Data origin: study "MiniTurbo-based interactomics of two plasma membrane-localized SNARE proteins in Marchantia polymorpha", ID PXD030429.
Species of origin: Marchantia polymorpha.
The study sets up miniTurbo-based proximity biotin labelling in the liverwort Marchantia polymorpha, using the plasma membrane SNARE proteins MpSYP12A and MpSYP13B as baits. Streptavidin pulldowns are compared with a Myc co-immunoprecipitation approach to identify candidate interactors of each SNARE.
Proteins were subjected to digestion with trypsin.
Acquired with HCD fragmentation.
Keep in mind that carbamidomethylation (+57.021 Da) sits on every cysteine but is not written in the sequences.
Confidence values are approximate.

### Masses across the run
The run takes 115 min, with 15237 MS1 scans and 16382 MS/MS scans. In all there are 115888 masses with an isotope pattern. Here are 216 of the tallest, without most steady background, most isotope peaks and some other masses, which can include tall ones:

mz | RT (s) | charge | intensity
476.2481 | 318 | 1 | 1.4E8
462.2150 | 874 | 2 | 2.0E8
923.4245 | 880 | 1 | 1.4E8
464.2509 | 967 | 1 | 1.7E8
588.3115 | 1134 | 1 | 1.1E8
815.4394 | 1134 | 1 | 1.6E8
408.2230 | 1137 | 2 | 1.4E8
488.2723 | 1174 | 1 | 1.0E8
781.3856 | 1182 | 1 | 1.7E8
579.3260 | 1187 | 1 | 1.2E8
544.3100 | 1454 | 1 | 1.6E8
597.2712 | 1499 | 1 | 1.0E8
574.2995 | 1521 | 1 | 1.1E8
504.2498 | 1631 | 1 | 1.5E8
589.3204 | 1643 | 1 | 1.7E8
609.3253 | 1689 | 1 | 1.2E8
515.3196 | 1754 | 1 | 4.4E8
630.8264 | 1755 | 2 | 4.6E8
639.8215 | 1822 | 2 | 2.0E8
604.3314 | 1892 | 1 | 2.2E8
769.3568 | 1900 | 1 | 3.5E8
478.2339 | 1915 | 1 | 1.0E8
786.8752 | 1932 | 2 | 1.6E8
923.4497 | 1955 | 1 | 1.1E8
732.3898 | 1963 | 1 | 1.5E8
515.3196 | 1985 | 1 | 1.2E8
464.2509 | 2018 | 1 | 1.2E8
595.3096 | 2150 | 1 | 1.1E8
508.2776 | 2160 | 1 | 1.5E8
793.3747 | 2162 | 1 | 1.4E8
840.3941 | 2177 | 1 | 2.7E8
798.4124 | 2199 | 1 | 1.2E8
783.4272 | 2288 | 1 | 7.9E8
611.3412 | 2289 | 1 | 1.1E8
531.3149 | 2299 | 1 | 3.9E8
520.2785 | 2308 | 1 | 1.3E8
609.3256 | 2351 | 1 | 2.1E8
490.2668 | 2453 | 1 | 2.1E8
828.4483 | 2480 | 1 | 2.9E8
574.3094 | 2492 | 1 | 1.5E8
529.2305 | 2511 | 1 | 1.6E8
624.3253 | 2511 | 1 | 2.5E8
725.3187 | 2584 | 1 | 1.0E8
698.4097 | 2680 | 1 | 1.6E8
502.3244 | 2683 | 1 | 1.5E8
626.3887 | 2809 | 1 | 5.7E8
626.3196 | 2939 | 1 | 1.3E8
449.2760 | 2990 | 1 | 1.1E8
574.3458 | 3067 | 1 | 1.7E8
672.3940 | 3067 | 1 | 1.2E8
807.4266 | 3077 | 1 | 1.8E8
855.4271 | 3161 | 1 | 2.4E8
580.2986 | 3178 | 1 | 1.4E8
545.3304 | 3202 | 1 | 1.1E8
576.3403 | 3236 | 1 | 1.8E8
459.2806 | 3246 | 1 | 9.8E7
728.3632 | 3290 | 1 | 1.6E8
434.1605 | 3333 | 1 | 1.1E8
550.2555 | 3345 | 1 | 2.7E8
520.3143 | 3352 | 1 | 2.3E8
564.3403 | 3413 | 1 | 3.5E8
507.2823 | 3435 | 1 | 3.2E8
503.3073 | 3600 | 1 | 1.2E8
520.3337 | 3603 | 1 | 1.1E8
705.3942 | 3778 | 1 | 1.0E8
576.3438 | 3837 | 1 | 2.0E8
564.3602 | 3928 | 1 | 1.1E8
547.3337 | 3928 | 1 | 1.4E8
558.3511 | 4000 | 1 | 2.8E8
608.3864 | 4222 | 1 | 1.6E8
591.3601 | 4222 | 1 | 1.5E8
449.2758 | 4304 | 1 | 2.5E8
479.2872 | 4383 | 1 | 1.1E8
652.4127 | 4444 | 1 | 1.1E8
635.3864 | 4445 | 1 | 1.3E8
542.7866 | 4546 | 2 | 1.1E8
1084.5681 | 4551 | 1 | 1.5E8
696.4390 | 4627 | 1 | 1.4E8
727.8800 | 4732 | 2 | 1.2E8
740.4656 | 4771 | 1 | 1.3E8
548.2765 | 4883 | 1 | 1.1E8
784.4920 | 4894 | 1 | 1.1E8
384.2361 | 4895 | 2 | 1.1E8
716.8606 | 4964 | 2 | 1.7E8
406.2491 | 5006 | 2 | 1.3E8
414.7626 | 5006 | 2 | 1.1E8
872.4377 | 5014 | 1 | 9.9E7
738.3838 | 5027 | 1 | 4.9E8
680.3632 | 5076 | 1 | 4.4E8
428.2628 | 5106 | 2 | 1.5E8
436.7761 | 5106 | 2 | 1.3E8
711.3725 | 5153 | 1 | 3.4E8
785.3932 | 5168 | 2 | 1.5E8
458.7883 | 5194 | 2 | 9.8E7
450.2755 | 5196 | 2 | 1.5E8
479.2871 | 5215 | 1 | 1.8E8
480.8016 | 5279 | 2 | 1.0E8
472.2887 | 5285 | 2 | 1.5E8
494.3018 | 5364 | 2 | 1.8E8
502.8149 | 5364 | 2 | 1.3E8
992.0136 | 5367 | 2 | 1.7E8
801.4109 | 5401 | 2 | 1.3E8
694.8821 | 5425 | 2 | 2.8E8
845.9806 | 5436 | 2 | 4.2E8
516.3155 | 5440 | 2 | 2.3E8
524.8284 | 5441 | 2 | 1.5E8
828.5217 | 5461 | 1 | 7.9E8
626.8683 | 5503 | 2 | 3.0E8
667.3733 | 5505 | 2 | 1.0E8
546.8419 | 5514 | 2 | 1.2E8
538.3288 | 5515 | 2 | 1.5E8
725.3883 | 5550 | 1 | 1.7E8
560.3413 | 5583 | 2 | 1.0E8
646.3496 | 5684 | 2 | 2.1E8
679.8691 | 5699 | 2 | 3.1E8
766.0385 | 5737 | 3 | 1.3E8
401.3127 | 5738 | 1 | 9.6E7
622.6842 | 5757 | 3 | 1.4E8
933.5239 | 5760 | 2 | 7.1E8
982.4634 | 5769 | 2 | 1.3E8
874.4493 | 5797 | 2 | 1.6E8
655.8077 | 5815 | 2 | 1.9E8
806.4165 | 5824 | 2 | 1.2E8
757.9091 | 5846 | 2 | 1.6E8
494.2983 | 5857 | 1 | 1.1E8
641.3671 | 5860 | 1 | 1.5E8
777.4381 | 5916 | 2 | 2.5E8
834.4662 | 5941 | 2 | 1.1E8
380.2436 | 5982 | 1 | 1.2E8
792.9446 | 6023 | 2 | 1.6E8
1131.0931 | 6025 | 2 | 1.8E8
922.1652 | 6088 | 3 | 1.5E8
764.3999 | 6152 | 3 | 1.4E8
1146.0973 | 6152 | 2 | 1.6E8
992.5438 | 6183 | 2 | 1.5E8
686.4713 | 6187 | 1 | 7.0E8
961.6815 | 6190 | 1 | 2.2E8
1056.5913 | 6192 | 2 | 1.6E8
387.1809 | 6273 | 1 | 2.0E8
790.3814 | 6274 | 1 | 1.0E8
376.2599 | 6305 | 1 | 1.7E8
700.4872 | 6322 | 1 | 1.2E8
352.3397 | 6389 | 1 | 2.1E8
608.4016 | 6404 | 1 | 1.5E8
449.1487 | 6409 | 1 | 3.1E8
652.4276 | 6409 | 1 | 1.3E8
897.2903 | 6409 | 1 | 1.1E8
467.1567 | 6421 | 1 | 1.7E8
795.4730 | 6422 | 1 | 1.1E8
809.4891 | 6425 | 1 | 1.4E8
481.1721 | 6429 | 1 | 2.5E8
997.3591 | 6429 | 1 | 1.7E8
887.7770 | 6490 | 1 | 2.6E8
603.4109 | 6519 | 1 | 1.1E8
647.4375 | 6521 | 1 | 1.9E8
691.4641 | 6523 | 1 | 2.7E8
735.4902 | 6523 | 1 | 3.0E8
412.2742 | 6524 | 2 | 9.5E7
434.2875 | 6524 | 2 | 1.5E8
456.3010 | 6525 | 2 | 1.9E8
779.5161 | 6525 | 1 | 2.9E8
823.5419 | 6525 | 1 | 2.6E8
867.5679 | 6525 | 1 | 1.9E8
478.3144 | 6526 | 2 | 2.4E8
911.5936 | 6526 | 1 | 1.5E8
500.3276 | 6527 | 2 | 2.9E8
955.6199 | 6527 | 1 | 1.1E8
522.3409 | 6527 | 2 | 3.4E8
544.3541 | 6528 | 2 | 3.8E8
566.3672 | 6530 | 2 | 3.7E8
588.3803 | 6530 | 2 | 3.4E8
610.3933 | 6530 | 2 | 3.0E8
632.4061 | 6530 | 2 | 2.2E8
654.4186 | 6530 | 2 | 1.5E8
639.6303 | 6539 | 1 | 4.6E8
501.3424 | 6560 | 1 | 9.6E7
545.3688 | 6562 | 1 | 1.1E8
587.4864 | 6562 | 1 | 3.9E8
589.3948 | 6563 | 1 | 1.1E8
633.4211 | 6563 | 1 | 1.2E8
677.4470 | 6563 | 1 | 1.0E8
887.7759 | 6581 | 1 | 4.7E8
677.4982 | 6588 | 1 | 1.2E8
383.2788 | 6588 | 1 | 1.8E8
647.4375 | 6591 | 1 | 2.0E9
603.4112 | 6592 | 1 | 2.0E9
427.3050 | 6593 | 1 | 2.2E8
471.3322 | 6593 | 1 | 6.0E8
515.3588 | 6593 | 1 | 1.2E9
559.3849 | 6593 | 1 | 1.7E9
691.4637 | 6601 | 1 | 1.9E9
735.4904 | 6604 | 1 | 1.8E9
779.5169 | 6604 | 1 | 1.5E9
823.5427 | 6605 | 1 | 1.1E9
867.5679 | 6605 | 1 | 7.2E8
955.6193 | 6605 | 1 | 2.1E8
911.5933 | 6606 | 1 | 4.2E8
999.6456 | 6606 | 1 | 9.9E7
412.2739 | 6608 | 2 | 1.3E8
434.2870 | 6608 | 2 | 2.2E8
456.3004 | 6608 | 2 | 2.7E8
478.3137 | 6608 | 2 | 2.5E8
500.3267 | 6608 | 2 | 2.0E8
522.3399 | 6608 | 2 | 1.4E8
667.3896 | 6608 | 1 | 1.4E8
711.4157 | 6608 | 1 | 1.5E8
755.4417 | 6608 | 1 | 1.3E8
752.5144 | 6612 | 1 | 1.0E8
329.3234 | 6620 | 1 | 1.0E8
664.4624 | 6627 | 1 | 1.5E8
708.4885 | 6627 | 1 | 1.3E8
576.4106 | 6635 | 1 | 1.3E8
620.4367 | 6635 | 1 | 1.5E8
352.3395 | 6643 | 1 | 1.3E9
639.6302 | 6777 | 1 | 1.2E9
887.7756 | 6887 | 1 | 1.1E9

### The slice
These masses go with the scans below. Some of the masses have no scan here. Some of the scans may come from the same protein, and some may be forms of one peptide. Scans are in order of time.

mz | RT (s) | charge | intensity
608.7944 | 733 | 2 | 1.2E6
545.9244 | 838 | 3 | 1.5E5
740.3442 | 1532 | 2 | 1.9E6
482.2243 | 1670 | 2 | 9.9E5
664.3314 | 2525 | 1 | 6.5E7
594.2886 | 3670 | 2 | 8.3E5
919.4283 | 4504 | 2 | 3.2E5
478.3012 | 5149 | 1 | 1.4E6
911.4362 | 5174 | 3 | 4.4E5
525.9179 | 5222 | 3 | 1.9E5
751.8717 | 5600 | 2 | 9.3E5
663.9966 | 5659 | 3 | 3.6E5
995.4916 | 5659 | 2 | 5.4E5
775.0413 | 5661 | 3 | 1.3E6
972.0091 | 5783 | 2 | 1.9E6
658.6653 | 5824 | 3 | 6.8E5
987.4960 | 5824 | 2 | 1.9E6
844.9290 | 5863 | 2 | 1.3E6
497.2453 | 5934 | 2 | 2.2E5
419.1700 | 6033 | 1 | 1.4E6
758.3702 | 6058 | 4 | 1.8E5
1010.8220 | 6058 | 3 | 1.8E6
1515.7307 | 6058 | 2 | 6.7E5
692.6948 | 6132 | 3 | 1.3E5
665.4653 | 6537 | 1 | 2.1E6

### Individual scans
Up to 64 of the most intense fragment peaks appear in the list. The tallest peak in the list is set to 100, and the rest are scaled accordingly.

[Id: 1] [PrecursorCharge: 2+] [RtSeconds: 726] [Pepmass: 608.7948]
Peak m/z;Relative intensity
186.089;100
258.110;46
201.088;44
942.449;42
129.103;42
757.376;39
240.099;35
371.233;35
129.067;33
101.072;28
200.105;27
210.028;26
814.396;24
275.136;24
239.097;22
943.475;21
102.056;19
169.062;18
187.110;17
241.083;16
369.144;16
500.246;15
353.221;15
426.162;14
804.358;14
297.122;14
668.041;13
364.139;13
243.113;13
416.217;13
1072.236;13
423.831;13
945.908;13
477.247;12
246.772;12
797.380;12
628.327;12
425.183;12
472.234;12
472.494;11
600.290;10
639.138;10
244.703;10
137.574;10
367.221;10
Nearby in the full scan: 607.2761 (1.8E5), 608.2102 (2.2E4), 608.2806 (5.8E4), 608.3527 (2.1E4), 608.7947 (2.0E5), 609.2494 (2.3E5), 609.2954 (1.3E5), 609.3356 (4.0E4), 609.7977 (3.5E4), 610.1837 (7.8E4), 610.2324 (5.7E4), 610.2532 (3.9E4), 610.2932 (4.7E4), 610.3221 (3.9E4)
Peak assignments:
y3 275.136
b3 371.233
b5 628.327
b6 757.376
b7 814.396
b8 942.449
b9++ 500.246
y2-H2O 200.105
y2-NH3 201.088
y3-NH3 258.110
b3-H2O 353.221
b7-NH3 797.380
p-NH3++ 600.290
Q immonium 101.072
E immonium 102.056
Suggested sequence: KLEEQEGQGQA (confident)

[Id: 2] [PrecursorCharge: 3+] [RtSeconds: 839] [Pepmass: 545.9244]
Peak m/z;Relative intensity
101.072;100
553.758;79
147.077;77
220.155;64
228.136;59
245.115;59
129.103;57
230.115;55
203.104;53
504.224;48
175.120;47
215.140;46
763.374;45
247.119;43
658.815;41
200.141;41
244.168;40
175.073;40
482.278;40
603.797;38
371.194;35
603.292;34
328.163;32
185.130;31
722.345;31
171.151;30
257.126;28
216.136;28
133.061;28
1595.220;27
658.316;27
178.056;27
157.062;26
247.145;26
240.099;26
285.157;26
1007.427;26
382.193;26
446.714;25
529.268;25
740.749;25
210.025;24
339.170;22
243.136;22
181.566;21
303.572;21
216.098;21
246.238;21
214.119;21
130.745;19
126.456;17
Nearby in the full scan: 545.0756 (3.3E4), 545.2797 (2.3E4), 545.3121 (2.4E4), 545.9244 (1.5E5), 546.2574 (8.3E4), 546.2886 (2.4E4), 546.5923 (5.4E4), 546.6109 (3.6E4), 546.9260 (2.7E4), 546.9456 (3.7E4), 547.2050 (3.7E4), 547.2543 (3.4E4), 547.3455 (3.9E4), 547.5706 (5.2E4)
Peak assignments:
y1 175.120
y7 763.374
y7++ 382.193
y8++ 446.714
y9 1007.427
y9++ 504.224
y10++ 553.758
y11++ 603.292
b2 175.073
y12-H2O++ 658.316
y12-NH3++ 658.815
y13-H2O++ 722.345
b2-H2O 157.062
a2 147.077
Q immonium 101.072
y11++ isotope 603.797
Suggested sequence: SSQQVVDEGSNSKDR (confident)

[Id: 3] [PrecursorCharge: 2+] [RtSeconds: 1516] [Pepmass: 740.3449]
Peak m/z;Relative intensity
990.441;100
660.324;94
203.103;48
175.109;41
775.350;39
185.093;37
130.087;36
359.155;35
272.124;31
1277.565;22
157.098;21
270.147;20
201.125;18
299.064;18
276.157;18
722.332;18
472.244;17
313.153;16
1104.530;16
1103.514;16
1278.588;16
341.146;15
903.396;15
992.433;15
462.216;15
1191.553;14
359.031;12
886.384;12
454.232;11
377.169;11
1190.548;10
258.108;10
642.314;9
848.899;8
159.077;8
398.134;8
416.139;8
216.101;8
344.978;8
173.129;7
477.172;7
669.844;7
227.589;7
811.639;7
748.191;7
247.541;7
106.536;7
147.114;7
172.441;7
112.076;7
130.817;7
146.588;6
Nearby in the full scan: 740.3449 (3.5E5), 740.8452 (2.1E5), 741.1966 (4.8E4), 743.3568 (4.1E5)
Peak assignments:
y1 147.114
y2 276.157
y4 462.216
y6 660.324
y7 775.350
y8 903.396
y9 990.441
y10 1103.514
y11 1190.548
y12 1277.565
b2 203.103
b4 377.169
y1-NH3 130.087
y6-H2O 642.314
y8-NH3 886.384
b2-H2O 185.093
b3-H2O 272.124
b4-H2O 359.155
b5-H2O 472.244
a2 175.109
internal TG 159.077
internal SL-CO 173.129
internal SL 201.125
internal QDP 341.146
y11 isotope 1191.553
Suggested sequence: TTSSLSQDPTGEEK (confident)

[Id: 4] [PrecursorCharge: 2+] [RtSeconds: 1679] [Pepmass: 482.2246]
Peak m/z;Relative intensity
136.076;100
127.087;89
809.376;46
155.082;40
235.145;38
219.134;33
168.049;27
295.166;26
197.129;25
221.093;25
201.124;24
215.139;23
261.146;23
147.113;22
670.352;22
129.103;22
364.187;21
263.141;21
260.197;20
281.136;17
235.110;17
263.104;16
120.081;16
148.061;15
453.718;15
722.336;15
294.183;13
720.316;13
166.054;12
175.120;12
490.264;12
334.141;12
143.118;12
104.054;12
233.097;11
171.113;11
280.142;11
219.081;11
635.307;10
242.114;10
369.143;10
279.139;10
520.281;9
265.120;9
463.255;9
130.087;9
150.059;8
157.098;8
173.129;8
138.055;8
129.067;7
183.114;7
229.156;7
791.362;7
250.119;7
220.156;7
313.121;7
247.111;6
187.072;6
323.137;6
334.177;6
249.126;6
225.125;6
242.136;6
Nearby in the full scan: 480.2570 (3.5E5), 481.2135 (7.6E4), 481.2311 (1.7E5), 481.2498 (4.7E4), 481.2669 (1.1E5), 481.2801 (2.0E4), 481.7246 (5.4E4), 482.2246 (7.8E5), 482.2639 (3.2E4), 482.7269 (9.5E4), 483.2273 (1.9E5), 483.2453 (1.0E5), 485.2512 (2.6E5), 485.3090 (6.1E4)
Peak assignments:
y1 147.113
y2 260.197
y4 520.281
y5 635.307
y6 722.336
y7 809.376
y8++ 453.718
b2 155.082
b3 242.114
y1-H2O 129.103
y1-NH3 130.087
y7-H2O 791.362
a2 127.087
M immonium 104.054
Suggested sequence: GPSSDMELK (confident)

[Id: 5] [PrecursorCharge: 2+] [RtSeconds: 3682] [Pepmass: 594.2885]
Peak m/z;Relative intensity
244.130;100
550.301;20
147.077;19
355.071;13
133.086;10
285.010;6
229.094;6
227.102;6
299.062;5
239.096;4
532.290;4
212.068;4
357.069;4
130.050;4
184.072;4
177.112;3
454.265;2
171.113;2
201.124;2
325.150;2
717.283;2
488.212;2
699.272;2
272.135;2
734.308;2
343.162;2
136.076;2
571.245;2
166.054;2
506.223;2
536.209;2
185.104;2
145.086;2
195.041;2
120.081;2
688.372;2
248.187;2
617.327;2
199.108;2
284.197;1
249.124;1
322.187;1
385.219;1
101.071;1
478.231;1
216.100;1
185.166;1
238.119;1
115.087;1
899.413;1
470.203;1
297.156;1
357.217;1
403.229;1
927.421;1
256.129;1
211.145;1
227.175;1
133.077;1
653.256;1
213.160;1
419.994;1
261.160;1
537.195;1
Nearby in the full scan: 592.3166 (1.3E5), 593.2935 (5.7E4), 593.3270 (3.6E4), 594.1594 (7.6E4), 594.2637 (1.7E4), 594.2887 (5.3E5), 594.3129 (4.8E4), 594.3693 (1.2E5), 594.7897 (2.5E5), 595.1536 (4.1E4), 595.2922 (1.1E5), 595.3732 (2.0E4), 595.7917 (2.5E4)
Peak assignments:
y1 147.077
y2 244.130
y3 357.217
y4 454.265
y5 617.327
b2 229.094
b6 571.245
b7 734.308
y1-NH3 130.050
y2-NH3 227.102
b2-NH3 212.068
b7-NH3 717.283
b9-NH3 927.421
internal PT-CO 171.113
internal PT 199.108
internal PL 211.145
internal PTG-H2O 238.119
internal PTG 256.129
internal PTGS 343.162
internal PTGSY 506.223
Q immonium 101.071
Y immonium 136.076
Suggested sequence: NNPTGSYPLPQ (confident)

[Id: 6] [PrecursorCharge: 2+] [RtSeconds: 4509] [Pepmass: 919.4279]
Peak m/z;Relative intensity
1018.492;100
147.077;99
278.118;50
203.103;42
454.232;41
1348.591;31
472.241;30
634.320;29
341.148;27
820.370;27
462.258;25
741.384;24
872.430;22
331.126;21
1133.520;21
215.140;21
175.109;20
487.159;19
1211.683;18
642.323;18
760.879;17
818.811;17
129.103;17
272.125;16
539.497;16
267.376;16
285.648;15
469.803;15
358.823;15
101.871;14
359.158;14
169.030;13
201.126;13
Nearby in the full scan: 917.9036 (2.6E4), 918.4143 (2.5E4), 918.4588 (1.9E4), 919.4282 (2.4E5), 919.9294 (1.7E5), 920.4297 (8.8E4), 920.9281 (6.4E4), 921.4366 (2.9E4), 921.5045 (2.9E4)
Against scan 3, this peptide measures about 358.17 Da heavier. Shared peaks include that scan's b2. Moved by the same mass: scan 3's y2 to 634.320 (y5 here), y6 to 1018.492 (y9 here), y7 to 1133.520 (y10 here), y9 to 1348.591 (y12 here).
Peak assignments:
y1 147.077
y2 278.118
y5 634.320
y9 1018.492
y10 1133.520
y12 1348.591
b2 203.103
b8 820.370
b3-H2O 272.125
b4-H2O 359.158
b5-H2O 472.241
a2 175.109
internal SQD 331.126
internal QDP 341.148
Suggested sequence: TTSSLSQDPTGEEKVMQ (fairly confident)

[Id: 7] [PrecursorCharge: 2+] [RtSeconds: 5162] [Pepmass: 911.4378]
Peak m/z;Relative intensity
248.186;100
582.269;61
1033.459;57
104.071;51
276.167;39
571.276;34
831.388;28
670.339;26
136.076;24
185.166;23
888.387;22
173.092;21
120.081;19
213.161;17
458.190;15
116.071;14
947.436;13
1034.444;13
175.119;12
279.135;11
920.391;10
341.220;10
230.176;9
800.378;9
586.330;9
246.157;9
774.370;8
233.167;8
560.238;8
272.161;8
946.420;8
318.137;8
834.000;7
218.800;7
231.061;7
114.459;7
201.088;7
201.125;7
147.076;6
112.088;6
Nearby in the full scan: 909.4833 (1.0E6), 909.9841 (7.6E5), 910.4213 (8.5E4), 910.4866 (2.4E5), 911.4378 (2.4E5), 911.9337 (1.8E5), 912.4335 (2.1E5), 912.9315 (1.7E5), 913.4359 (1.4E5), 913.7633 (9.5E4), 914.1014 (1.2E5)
Peak assignments:
y1 175.119
y2 246.157
y7 774.370
y8 831.388
y9 946.420
y10 1033.459
b2 213.161
y5-H2O 571.276
a2 185.166
R-NH3 immonium 112.088
Y immonium 136.076
Suggested sequence: LVYGENISDGGQDDLAR (fairly confident)

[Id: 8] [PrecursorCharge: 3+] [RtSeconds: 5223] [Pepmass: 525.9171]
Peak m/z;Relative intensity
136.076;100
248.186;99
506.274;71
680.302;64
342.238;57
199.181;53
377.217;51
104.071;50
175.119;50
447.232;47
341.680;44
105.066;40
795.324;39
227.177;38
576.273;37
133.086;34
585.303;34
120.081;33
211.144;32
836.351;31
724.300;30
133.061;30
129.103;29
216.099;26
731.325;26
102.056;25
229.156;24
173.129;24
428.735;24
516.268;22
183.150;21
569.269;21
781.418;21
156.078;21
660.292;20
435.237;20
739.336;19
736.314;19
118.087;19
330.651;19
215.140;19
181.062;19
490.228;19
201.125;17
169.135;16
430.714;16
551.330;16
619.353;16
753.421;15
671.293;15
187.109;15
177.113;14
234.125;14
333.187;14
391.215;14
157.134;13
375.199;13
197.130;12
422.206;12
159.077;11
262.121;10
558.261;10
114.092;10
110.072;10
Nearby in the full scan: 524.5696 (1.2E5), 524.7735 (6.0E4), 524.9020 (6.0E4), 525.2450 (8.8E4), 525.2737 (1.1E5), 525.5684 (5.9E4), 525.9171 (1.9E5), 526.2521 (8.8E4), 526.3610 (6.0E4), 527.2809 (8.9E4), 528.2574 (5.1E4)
Peak assignments:
y4 375.199
y5 490.228
y7 724.300
y8 795.324
b5 585.303
b6++ 341.680
b7 781.418
b7++ 391.215
y1-H2O 129.103
y2-NH3 187.109
y7-CH4SO 660.292
a7 753.421
E immonium 102.056
Suggested sequence: IGREEPVASM(ox)DNGGK (fairly confident)

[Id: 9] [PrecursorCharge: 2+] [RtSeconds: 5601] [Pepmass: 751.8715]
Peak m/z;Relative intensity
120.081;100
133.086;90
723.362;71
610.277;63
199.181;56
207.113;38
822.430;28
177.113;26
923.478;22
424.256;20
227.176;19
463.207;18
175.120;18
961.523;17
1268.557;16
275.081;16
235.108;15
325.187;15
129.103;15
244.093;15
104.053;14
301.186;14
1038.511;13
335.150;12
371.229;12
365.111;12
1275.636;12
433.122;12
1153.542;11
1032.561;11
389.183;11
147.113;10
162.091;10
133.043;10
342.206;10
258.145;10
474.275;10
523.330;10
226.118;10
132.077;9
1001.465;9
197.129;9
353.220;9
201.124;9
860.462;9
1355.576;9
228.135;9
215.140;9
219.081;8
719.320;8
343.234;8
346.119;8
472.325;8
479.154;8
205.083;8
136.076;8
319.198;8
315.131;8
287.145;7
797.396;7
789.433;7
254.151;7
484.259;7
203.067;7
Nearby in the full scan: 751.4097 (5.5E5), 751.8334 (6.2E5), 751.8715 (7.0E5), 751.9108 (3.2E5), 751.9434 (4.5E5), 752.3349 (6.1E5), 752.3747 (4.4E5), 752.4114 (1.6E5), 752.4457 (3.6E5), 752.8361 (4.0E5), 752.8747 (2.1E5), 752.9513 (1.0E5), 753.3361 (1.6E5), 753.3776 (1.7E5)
Peak assignments:
y2 205.083
y3 365.111
y4 479.154
y10 1001.465
b2 219.081
b4 389.183
b5-H2O 484.259
M immonium 104.053
C(cam) immonium 133.043
Suggested sequence: MSLGLPVGAVVNCAD (fairly confident)

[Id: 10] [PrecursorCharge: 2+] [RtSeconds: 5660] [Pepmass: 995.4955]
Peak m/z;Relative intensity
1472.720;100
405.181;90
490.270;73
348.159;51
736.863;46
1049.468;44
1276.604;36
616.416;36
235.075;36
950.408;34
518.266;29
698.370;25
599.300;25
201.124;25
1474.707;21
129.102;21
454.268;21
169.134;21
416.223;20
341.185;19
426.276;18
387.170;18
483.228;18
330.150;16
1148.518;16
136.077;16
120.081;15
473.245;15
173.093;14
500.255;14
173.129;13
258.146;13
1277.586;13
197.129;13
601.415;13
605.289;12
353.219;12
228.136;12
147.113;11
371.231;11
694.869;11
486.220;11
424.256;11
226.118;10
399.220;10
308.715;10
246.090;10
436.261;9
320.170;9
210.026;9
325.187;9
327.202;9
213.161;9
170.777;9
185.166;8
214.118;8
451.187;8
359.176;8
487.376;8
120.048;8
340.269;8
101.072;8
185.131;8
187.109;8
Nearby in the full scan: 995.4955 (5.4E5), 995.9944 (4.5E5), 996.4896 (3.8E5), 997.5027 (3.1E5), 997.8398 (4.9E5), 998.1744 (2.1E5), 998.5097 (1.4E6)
Peak assignments:
y1 147.113
y5 490.270
y6 605.289
y9 950.408
y10 1049.468
y13 1276.604
y15 1472.720
y15++ 736.863
b2 235.075
b3 348.159
b4 405.181
b5 518.266
y1-H2O 129.102
y2-NH3 201.124
y3-NH3 258.146
b3-H2O 330.150
b4-CH4SO 341.185
b4-H2O 387.170
b5-CH4SO 454.268
b5-H2O 500.255
a1 120.048
internal PV-CO 169.134
internal PV 197.129
internal VN 214.118
internal VGA 228.136
internal PVGA 325.187
internal VGAV 327.202
internal SLGL 371.231
internal PVGAV 424.256
Suggested sequence: M(ox)SLGLPVGAVVNCADNTGAK (confident)

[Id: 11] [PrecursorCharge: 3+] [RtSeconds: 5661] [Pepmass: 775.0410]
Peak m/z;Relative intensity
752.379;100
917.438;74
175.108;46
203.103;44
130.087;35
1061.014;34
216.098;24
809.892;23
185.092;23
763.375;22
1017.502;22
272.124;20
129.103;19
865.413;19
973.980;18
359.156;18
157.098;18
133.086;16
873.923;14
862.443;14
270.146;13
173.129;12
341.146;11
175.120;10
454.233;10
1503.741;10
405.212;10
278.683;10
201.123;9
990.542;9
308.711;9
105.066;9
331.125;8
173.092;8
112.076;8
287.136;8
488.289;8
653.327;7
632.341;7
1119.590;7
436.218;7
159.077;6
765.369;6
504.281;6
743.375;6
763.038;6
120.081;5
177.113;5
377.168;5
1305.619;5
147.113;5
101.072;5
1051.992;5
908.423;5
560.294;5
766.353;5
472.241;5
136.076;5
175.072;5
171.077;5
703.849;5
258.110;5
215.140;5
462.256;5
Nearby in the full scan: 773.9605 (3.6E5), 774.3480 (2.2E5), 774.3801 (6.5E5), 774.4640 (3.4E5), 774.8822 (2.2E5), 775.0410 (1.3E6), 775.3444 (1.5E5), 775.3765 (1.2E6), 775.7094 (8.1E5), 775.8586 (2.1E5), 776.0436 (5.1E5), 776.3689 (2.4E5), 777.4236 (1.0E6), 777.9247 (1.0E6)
Compared with scan 6, this peptide measures about 485.26 Da heavier. Shared peaks include scan 6's b2. Shifted by that mass: scan 6's y1 to 632.341 (y5 here), y2 to 763.375 (y6 here), y5 to 1119.590 (y9 here), y9 to 1503.741 (y13 here).
Peak assignments:
y1 175.120
y3 405.212
y4 504.281
y5 632.341
y6 763.375
y7 862.443
y8 990.542
y9 1119.590
y9++ 560.294
y11++ 653.327
y12++ 703.849
y13 1503.741
y13++ 752.379
y14++ 809.892
y15++ 873.923
y17++ 973.980
y18++ 1017.502
y19++ 1061.014
b2 203.103
b4 377.168
b9 917.438
y2-NH3 287.136
y13-H2O++ 743.375
y15-NH3++ 865.413
y16-H2O++ 908.423
y19-H2O++ 1051.992
b2-H2O 185.092
b3-H2O 272.124
b4-H2O 359.156
b5-H2O 472.241
a2 175.108
internal TG 159.077
internal SL-CO 173.129
internal SS 175.072
internal SL 201.123
internal SQ 216.098
internal SQD 331.125
internal QDP 341.146
Q immonium 101.072
Suggested sequence: TTSSLSQDPTGEEKVMQVTER (confident)

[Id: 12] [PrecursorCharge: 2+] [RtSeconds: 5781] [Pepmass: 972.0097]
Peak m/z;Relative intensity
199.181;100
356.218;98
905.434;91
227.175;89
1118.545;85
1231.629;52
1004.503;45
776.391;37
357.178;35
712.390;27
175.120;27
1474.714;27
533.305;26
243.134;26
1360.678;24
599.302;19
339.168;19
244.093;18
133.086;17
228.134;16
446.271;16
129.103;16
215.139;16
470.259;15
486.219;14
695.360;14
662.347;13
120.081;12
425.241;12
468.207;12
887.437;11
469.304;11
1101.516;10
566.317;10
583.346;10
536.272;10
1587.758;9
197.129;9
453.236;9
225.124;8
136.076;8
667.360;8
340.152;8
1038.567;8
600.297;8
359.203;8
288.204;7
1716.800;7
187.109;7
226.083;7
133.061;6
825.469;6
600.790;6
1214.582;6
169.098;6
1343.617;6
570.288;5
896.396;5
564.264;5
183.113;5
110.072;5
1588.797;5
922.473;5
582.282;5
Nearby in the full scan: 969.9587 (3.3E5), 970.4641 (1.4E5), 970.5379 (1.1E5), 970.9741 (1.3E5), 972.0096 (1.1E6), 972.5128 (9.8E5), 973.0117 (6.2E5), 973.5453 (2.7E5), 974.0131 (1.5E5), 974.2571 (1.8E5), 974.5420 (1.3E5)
Peak assignments:
y1 175.120
y2 288.204
y4 446.271
y5 533.305
y6 662.347
y7 776.391
y8 905.434
y9 1004.503
y10 1118.545
y11 1231.629
y12 1360.678
y13 1474.714
b2 227.175
b3 356.218
b4 469.304
b5 583.346
b6 712.390
b7 825.469
y10-NH3 1101.516
b5-NH3 566.317
b6-NH3 695.360
a2 199.181
internal TL-H2O 197.129
internal TL 215.139
internal IE-H2O 225.124
internal NE-H2O 226.083
internal LN 228.134
internal IE 243.134
internal NE 244.093
internal ELN-H2O 339.168
internal ELN 357.178
internal IELN 470.259
internal ELNE 486.219
Suggested sequence: IIELNELNVENESGTLR (confident)

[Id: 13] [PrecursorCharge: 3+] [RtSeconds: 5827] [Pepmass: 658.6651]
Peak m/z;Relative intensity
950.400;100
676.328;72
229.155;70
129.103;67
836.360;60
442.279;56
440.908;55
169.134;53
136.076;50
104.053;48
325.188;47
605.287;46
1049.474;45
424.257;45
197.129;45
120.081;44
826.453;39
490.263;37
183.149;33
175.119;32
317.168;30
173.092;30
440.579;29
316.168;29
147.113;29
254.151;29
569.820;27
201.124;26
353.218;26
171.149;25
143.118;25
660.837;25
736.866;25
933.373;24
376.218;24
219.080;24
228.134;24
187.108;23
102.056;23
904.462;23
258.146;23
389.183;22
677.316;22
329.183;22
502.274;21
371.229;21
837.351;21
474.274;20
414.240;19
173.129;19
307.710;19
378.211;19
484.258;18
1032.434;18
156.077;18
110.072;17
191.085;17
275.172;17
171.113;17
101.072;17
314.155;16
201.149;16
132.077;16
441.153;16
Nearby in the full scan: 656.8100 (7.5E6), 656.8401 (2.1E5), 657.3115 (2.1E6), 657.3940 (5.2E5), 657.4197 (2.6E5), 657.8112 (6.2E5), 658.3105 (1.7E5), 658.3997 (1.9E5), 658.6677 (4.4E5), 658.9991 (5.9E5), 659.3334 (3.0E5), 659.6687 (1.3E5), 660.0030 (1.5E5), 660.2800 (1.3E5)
Against scan 10, this peptide measures about 16.00 Da lighter. Shared peaks include that scan's y1, y5, y6, y9, y10 and y15++. Shifted by that mass: scan 10's b4 to 389.183, b5 to 502.274.
Peak assignments:
y1 147.113
y3 275.172
y4 376.218
y5 490.263
y6 605.287
y7 676.328
y8 836.360
y9 950.400
y10 1049.474
y15++ 736.866
b2 219.080
b4 389.183
b5 502.274
b9 826.453
y1-H2O 129.103
y2-NH3 201.124
y3-NH3 258.146
y9-NH3 933.373
y10-NH3 1032.434
b3-H2O 314.155
b5-H2O 484.258
a2 191.085
a5 474.274
internal VGA 228.134
internal PVG 254.151
internal PVGA 325.188
internal SLGL 371.229
internal PVGAV 424.257
M immonium 104.053
Suggested sequence: MSLGLPVGAVVNCADNTGAK (confident)

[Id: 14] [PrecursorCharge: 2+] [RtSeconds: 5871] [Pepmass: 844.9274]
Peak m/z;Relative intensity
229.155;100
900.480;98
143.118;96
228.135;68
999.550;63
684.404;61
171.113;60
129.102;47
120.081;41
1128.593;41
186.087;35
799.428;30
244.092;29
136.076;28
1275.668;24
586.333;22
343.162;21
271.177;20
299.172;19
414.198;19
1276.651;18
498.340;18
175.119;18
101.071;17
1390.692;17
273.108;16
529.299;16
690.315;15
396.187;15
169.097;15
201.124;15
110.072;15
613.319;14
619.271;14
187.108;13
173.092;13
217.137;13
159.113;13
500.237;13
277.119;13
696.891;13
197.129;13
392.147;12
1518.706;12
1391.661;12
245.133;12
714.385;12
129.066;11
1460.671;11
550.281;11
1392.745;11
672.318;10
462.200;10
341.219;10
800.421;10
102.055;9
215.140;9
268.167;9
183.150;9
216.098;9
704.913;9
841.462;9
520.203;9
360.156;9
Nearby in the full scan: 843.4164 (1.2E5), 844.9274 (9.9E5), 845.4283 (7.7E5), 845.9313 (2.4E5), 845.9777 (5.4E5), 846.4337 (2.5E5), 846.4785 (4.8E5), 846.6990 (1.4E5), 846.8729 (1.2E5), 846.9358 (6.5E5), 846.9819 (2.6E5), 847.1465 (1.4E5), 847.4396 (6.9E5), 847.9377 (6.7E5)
Peak assignments:
y2 229.155
y4 498.340
y6 684.404
y7 799.428
y8 900.480
y9 999.550
y10 1128.593
y11 1275.668
y12 1390.692
b2 171.113
b3 228.135
b4 299.172
b5 414.198
b7 690.315
b5-H2O 396.187
a2 143.118
a4 271.177
internal GA-CO 101.071
internal GA 129.066
internal VT 201.124
internal GAD 244.092
internal FE 277.119
internal VGAD 343.162
internal DFE 392.147
E immonium 102.055
F immonium 120.081
Suggested sequence: AVGADFEVTDGERLPL (confident)

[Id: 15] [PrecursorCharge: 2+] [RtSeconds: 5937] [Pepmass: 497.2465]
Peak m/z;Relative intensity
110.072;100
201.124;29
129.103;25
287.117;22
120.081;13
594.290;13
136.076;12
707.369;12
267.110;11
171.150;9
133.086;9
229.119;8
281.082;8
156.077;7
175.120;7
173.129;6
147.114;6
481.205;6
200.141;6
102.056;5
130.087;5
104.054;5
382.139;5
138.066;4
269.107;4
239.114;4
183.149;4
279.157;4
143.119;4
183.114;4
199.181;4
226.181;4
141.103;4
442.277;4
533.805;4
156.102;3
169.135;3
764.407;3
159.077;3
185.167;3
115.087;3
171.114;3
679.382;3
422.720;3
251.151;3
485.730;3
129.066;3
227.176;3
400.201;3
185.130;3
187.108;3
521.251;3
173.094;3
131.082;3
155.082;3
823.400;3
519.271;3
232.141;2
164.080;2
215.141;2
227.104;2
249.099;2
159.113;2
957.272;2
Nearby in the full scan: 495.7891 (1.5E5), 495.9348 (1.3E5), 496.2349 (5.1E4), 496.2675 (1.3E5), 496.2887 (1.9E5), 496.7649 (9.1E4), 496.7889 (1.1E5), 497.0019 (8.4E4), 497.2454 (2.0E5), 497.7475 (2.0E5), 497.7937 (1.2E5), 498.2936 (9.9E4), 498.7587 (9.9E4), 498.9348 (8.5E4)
Peak assignments:
y2 287.117
y3 400.201
b2 267.110
b3 382.139
b4 481.205
b5 594.290
b6 707.369
b7++ 422.720
y2-H2O 269.107
b2-H2O 249.099
a2 239.114
a6 679.382
internal LL-CO 199.181
internal LL 227.176
internal LH 251.151
E immonium 102.056
M immonium 104.054
H immonium 110.072
Suggested sequence: HEDVLLHM (confident)

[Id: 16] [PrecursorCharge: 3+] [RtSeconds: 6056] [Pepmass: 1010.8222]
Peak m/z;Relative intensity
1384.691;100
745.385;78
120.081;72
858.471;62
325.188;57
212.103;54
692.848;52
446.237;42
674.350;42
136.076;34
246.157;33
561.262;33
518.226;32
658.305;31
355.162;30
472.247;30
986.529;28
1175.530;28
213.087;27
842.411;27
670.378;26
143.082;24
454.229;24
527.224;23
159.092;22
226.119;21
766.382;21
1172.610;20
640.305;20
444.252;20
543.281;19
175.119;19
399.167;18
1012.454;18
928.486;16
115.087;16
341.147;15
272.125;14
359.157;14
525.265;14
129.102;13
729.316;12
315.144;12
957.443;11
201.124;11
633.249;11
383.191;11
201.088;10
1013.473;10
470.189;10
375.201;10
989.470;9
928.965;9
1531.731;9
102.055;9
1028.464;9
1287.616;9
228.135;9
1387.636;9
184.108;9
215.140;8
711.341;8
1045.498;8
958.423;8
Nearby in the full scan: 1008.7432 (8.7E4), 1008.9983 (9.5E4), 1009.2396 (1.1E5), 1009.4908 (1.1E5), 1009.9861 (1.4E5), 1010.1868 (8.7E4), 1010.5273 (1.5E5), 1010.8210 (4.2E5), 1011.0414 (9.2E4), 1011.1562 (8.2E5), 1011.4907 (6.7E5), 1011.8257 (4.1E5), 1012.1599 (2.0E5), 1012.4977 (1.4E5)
Peak assignments:
y1 175.119
y2 246.157
y3 375.201
y4 446.237
y5 561.262
y6 674.350
y7 745.385
y8 858.471
y9 986.529
y10 1172.610
y12 1384.691
y12++ 692.848
y13++ 766.382
b2 143.082
b3 272.125
b4 359.157
b6 543.281
b7 658.305
b10 1012.454
b11 1175.530
b4-H2O 341.147
b5-H2O 454.229
b6-H2O 525.265
a2 115.087
internal PN-CO 184.108
internal AE 201.088
internal SL 201.124
internal PN 212.103
internal DP 213.087
internal PQ 226.119
internal NL 228.135
internal WQ 315.144
internal PNL 325.188
internal PQE 355.162
internal PDW 399.167
internal DPQE 470.189
internal PQEY 518.226
internal PDWQ 527.224
E immonium 102.055
F immonium 120.081
Y immonium 136.076
W immonium 159.092
Suggested sequence: AAESLADPQEYPNLFPDWQLALDAEAR (confident)

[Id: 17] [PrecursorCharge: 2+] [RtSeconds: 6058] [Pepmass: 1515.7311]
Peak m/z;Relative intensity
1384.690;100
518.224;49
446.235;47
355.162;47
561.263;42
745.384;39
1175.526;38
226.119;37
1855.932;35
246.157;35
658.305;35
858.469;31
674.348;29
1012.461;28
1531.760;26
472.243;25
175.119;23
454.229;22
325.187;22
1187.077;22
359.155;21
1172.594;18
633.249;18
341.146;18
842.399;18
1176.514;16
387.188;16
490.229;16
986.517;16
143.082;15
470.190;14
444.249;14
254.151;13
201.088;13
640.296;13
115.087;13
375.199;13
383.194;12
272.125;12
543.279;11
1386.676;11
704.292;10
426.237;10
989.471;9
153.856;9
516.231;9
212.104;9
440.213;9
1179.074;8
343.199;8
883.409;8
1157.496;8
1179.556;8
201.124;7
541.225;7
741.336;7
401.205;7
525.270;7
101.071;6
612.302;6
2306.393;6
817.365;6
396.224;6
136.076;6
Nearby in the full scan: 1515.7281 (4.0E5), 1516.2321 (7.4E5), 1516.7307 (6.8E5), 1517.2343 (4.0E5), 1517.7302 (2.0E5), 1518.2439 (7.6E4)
The same neutral mass as scan 16, in a different charge state and at about the same time. Recurring here: scan 16's y4, y5, y6, y7, y8, y9, y10 and y12.
Peak assignments:
y1 175.119
y2 246.157
y3 375.199
y4 446.235
y5 561.263
y6 674.348
y7 745.384
y8 858.469
y9 986.517
y10 1172.594
y12 1384.690
y13 1531.760
y16 1855.932
y20++ 1187.077
b2 143.082
b3 272.125
b4 359.155
b5 472.243
b6 543.279
b7 658.305
b9 883.409
b10 1012.461
b11 1175.526
b4-H2O 341.146
b5-H2O 454.229
b6-H2O 525.270
b7-H2O 640.296
a2 115.087
a5 444.249
internal AE 201.088
internal SL 201.124
internal PN 212.104
internal PQ 226.119
internal PNL 325.187
internal PQE 355.162
internal SLAD 387.188
internal AESL 401.205
internal DPQE 470.190
internal PQEY 518.224
Q immonium 101.071
Y immonium 136.076
Suggested sequence: AAESLADPQEYPNLFPDWQLALDAEAR (confident)

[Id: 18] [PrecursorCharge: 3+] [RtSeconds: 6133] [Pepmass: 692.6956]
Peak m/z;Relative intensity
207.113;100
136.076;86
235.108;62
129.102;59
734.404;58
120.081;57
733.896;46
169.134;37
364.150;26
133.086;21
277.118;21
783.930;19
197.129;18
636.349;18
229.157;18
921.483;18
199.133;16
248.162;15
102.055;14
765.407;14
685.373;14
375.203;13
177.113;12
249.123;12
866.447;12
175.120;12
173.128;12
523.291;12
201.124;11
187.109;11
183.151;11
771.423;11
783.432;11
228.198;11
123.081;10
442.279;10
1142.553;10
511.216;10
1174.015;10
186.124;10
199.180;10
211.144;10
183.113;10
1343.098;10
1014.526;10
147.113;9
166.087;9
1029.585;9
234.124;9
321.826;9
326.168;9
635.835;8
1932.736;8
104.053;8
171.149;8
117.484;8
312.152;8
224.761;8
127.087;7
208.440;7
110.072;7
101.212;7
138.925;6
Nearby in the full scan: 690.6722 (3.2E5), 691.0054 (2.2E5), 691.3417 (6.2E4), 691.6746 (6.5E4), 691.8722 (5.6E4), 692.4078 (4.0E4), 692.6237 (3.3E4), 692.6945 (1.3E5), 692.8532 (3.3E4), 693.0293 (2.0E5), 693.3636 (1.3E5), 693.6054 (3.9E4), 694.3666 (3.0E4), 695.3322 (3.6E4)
Peak assignments:
y1 147.113
y2 248.162
y4 523.291
y6 765.407
y7 866.447
y9 1142.553
y10++ 635.835
y11++ 685.373
y12++ 733.896
y13++ 783.432
y15++ 921.483
b2 235.108
b3 364.150
b4 511.216
y1-H2O 129.102
a2 207.113
internal VP-CO 169.134
internal VP 197.129
internal FT 249.123
internal EF 277.118
E immonium 102.055
F immonium 120.081
Y immonium 136.076
y12++ isotope 734.404
y13++ isotope 783.930
Suggested sequence: AYEFVPVKEFTEIFQTK (confident)

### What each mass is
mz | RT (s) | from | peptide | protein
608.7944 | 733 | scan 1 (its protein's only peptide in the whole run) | KLEEQEGQGQA | Large ribosomal subunit protein uL10c (A0AAF6B7D5) (rests on one peptide)
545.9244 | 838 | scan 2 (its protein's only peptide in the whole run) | SSQQVVDEGSNSKDR | EDR1/CTR1/ARMC3-like peptidase-like domain-containing protein (A0A176WG91) (rests on one peptide)
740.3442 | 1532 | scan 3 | TTSSLSQDPTGEEK | Protein kinase domain-containing protein (A0AAF6C0B8)
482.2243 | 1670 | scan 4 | GPSSDMELK | Protein kinase domain-containing protein (A0AAF6C0B8)
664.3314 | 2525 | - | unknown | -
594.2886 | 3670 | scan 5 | NNPTGSYPLPQ | Protein kinase domain-containing protein (A0AAF6C0B8)
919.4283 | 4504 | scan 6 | TTSSLSQDPTGEEKVMQ | Protein kinase domain-containing protein (A0AAF6C0B8)
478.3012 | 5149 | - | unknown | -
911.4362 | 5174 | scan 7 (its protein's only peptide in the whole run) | LVYGENISDGGQDDLAR | AAA+ ATPase domain-containing protein (A0A176VWR6) (rests on one peptide)
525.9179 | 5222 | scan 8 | IGREEPVASM(ox)DNGGK | Coatomer subunit beta' (A0AAF6AX93)
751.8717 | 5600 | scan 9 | MSLGLPVGAVVNCAD | 60S ribosomal protein L23 (A0A176WLT4)
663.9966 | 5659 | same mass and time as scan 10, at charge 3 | M(ox)SLGLPVGAVVNCADNTGAK | 60S ribosomal protein L23 (A0A176WLT4)
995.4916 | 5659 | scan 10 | M(ox)SLGLPVGAVVNCADNTGAK | 60S ribosomal protein L23 (A0A176WLT4)
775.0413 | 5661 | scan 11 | TTSSLSQDPTGEEKVMQVTER | Protein kinase domain-containing protein (A0AAF6C0B8)
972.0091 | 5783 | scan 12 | IIELNELNVENESGTLR | Protein kinase domain-containing protein (A0AAF6C0B8)
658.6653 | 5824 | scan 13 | MSLGLPVGAVVNCADNTGAK | 60S ribosomal protein L23 (A0A176WLT4)
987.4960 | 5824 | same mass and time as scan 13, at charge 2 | MSLGLPVGAVVNCADNTGAK | 60S ribosomal protein L23 (A0A176WLT4)
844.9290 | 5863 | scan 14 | AVGADFEVTDGERLPL | Coatomer subunit beta' (A0AAF6AX93)
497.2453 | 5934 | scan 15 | HEDVLLHM | Protein kinase domain-containing protein (A0AAF6C0B8)
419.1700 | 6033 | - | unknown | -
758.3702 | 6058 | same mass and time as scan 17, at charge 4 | AAESLADPQEYPNLFPDWQLALDAEAR | Coatomer subunit beta' (A0AAF6AX93)
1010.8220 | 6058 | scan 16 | AAESLADPQEYPNLFPDWQLALDAEAR | Coatomer subunit beta' (A0AAF6AX93)
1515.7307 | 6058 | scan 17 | AAESLADPQEYPNLFPDWQLALDAEAR | Coatomer subunit beta' (A0AAF6AX93)
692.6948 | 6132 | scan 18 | AYEFVPVKEFTEIFQTK | ABC transporter domain-containing protein (A0AAF6B6N5)
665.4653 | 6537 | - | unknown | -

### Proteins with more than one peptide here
- Scans 3, 4, 5, 6, 11, 12 and 15: 7 peptides of Protein kinase domain-containing protein (Mp_7g16360, A0AAF6C0B8). These scans cover residues 91-111, 145-152, 167-177, 367-375 and 421-437 of its 710 residues.
- Scans 8, 14, 16 and 17: 3 peptides of Coatomer subunit beta' (Mp_3g04060, A0AAF6AX93). These scans cover residues 299-313, 329-344 and 785-811 of its 916 residues.
- Scans 9, 10 and 13: 2 peptides of 60S ribosomal protein L23 (AXG93_2891s1450, A0A176WLT4). These scans cover residues 72-91 of its 196 residues.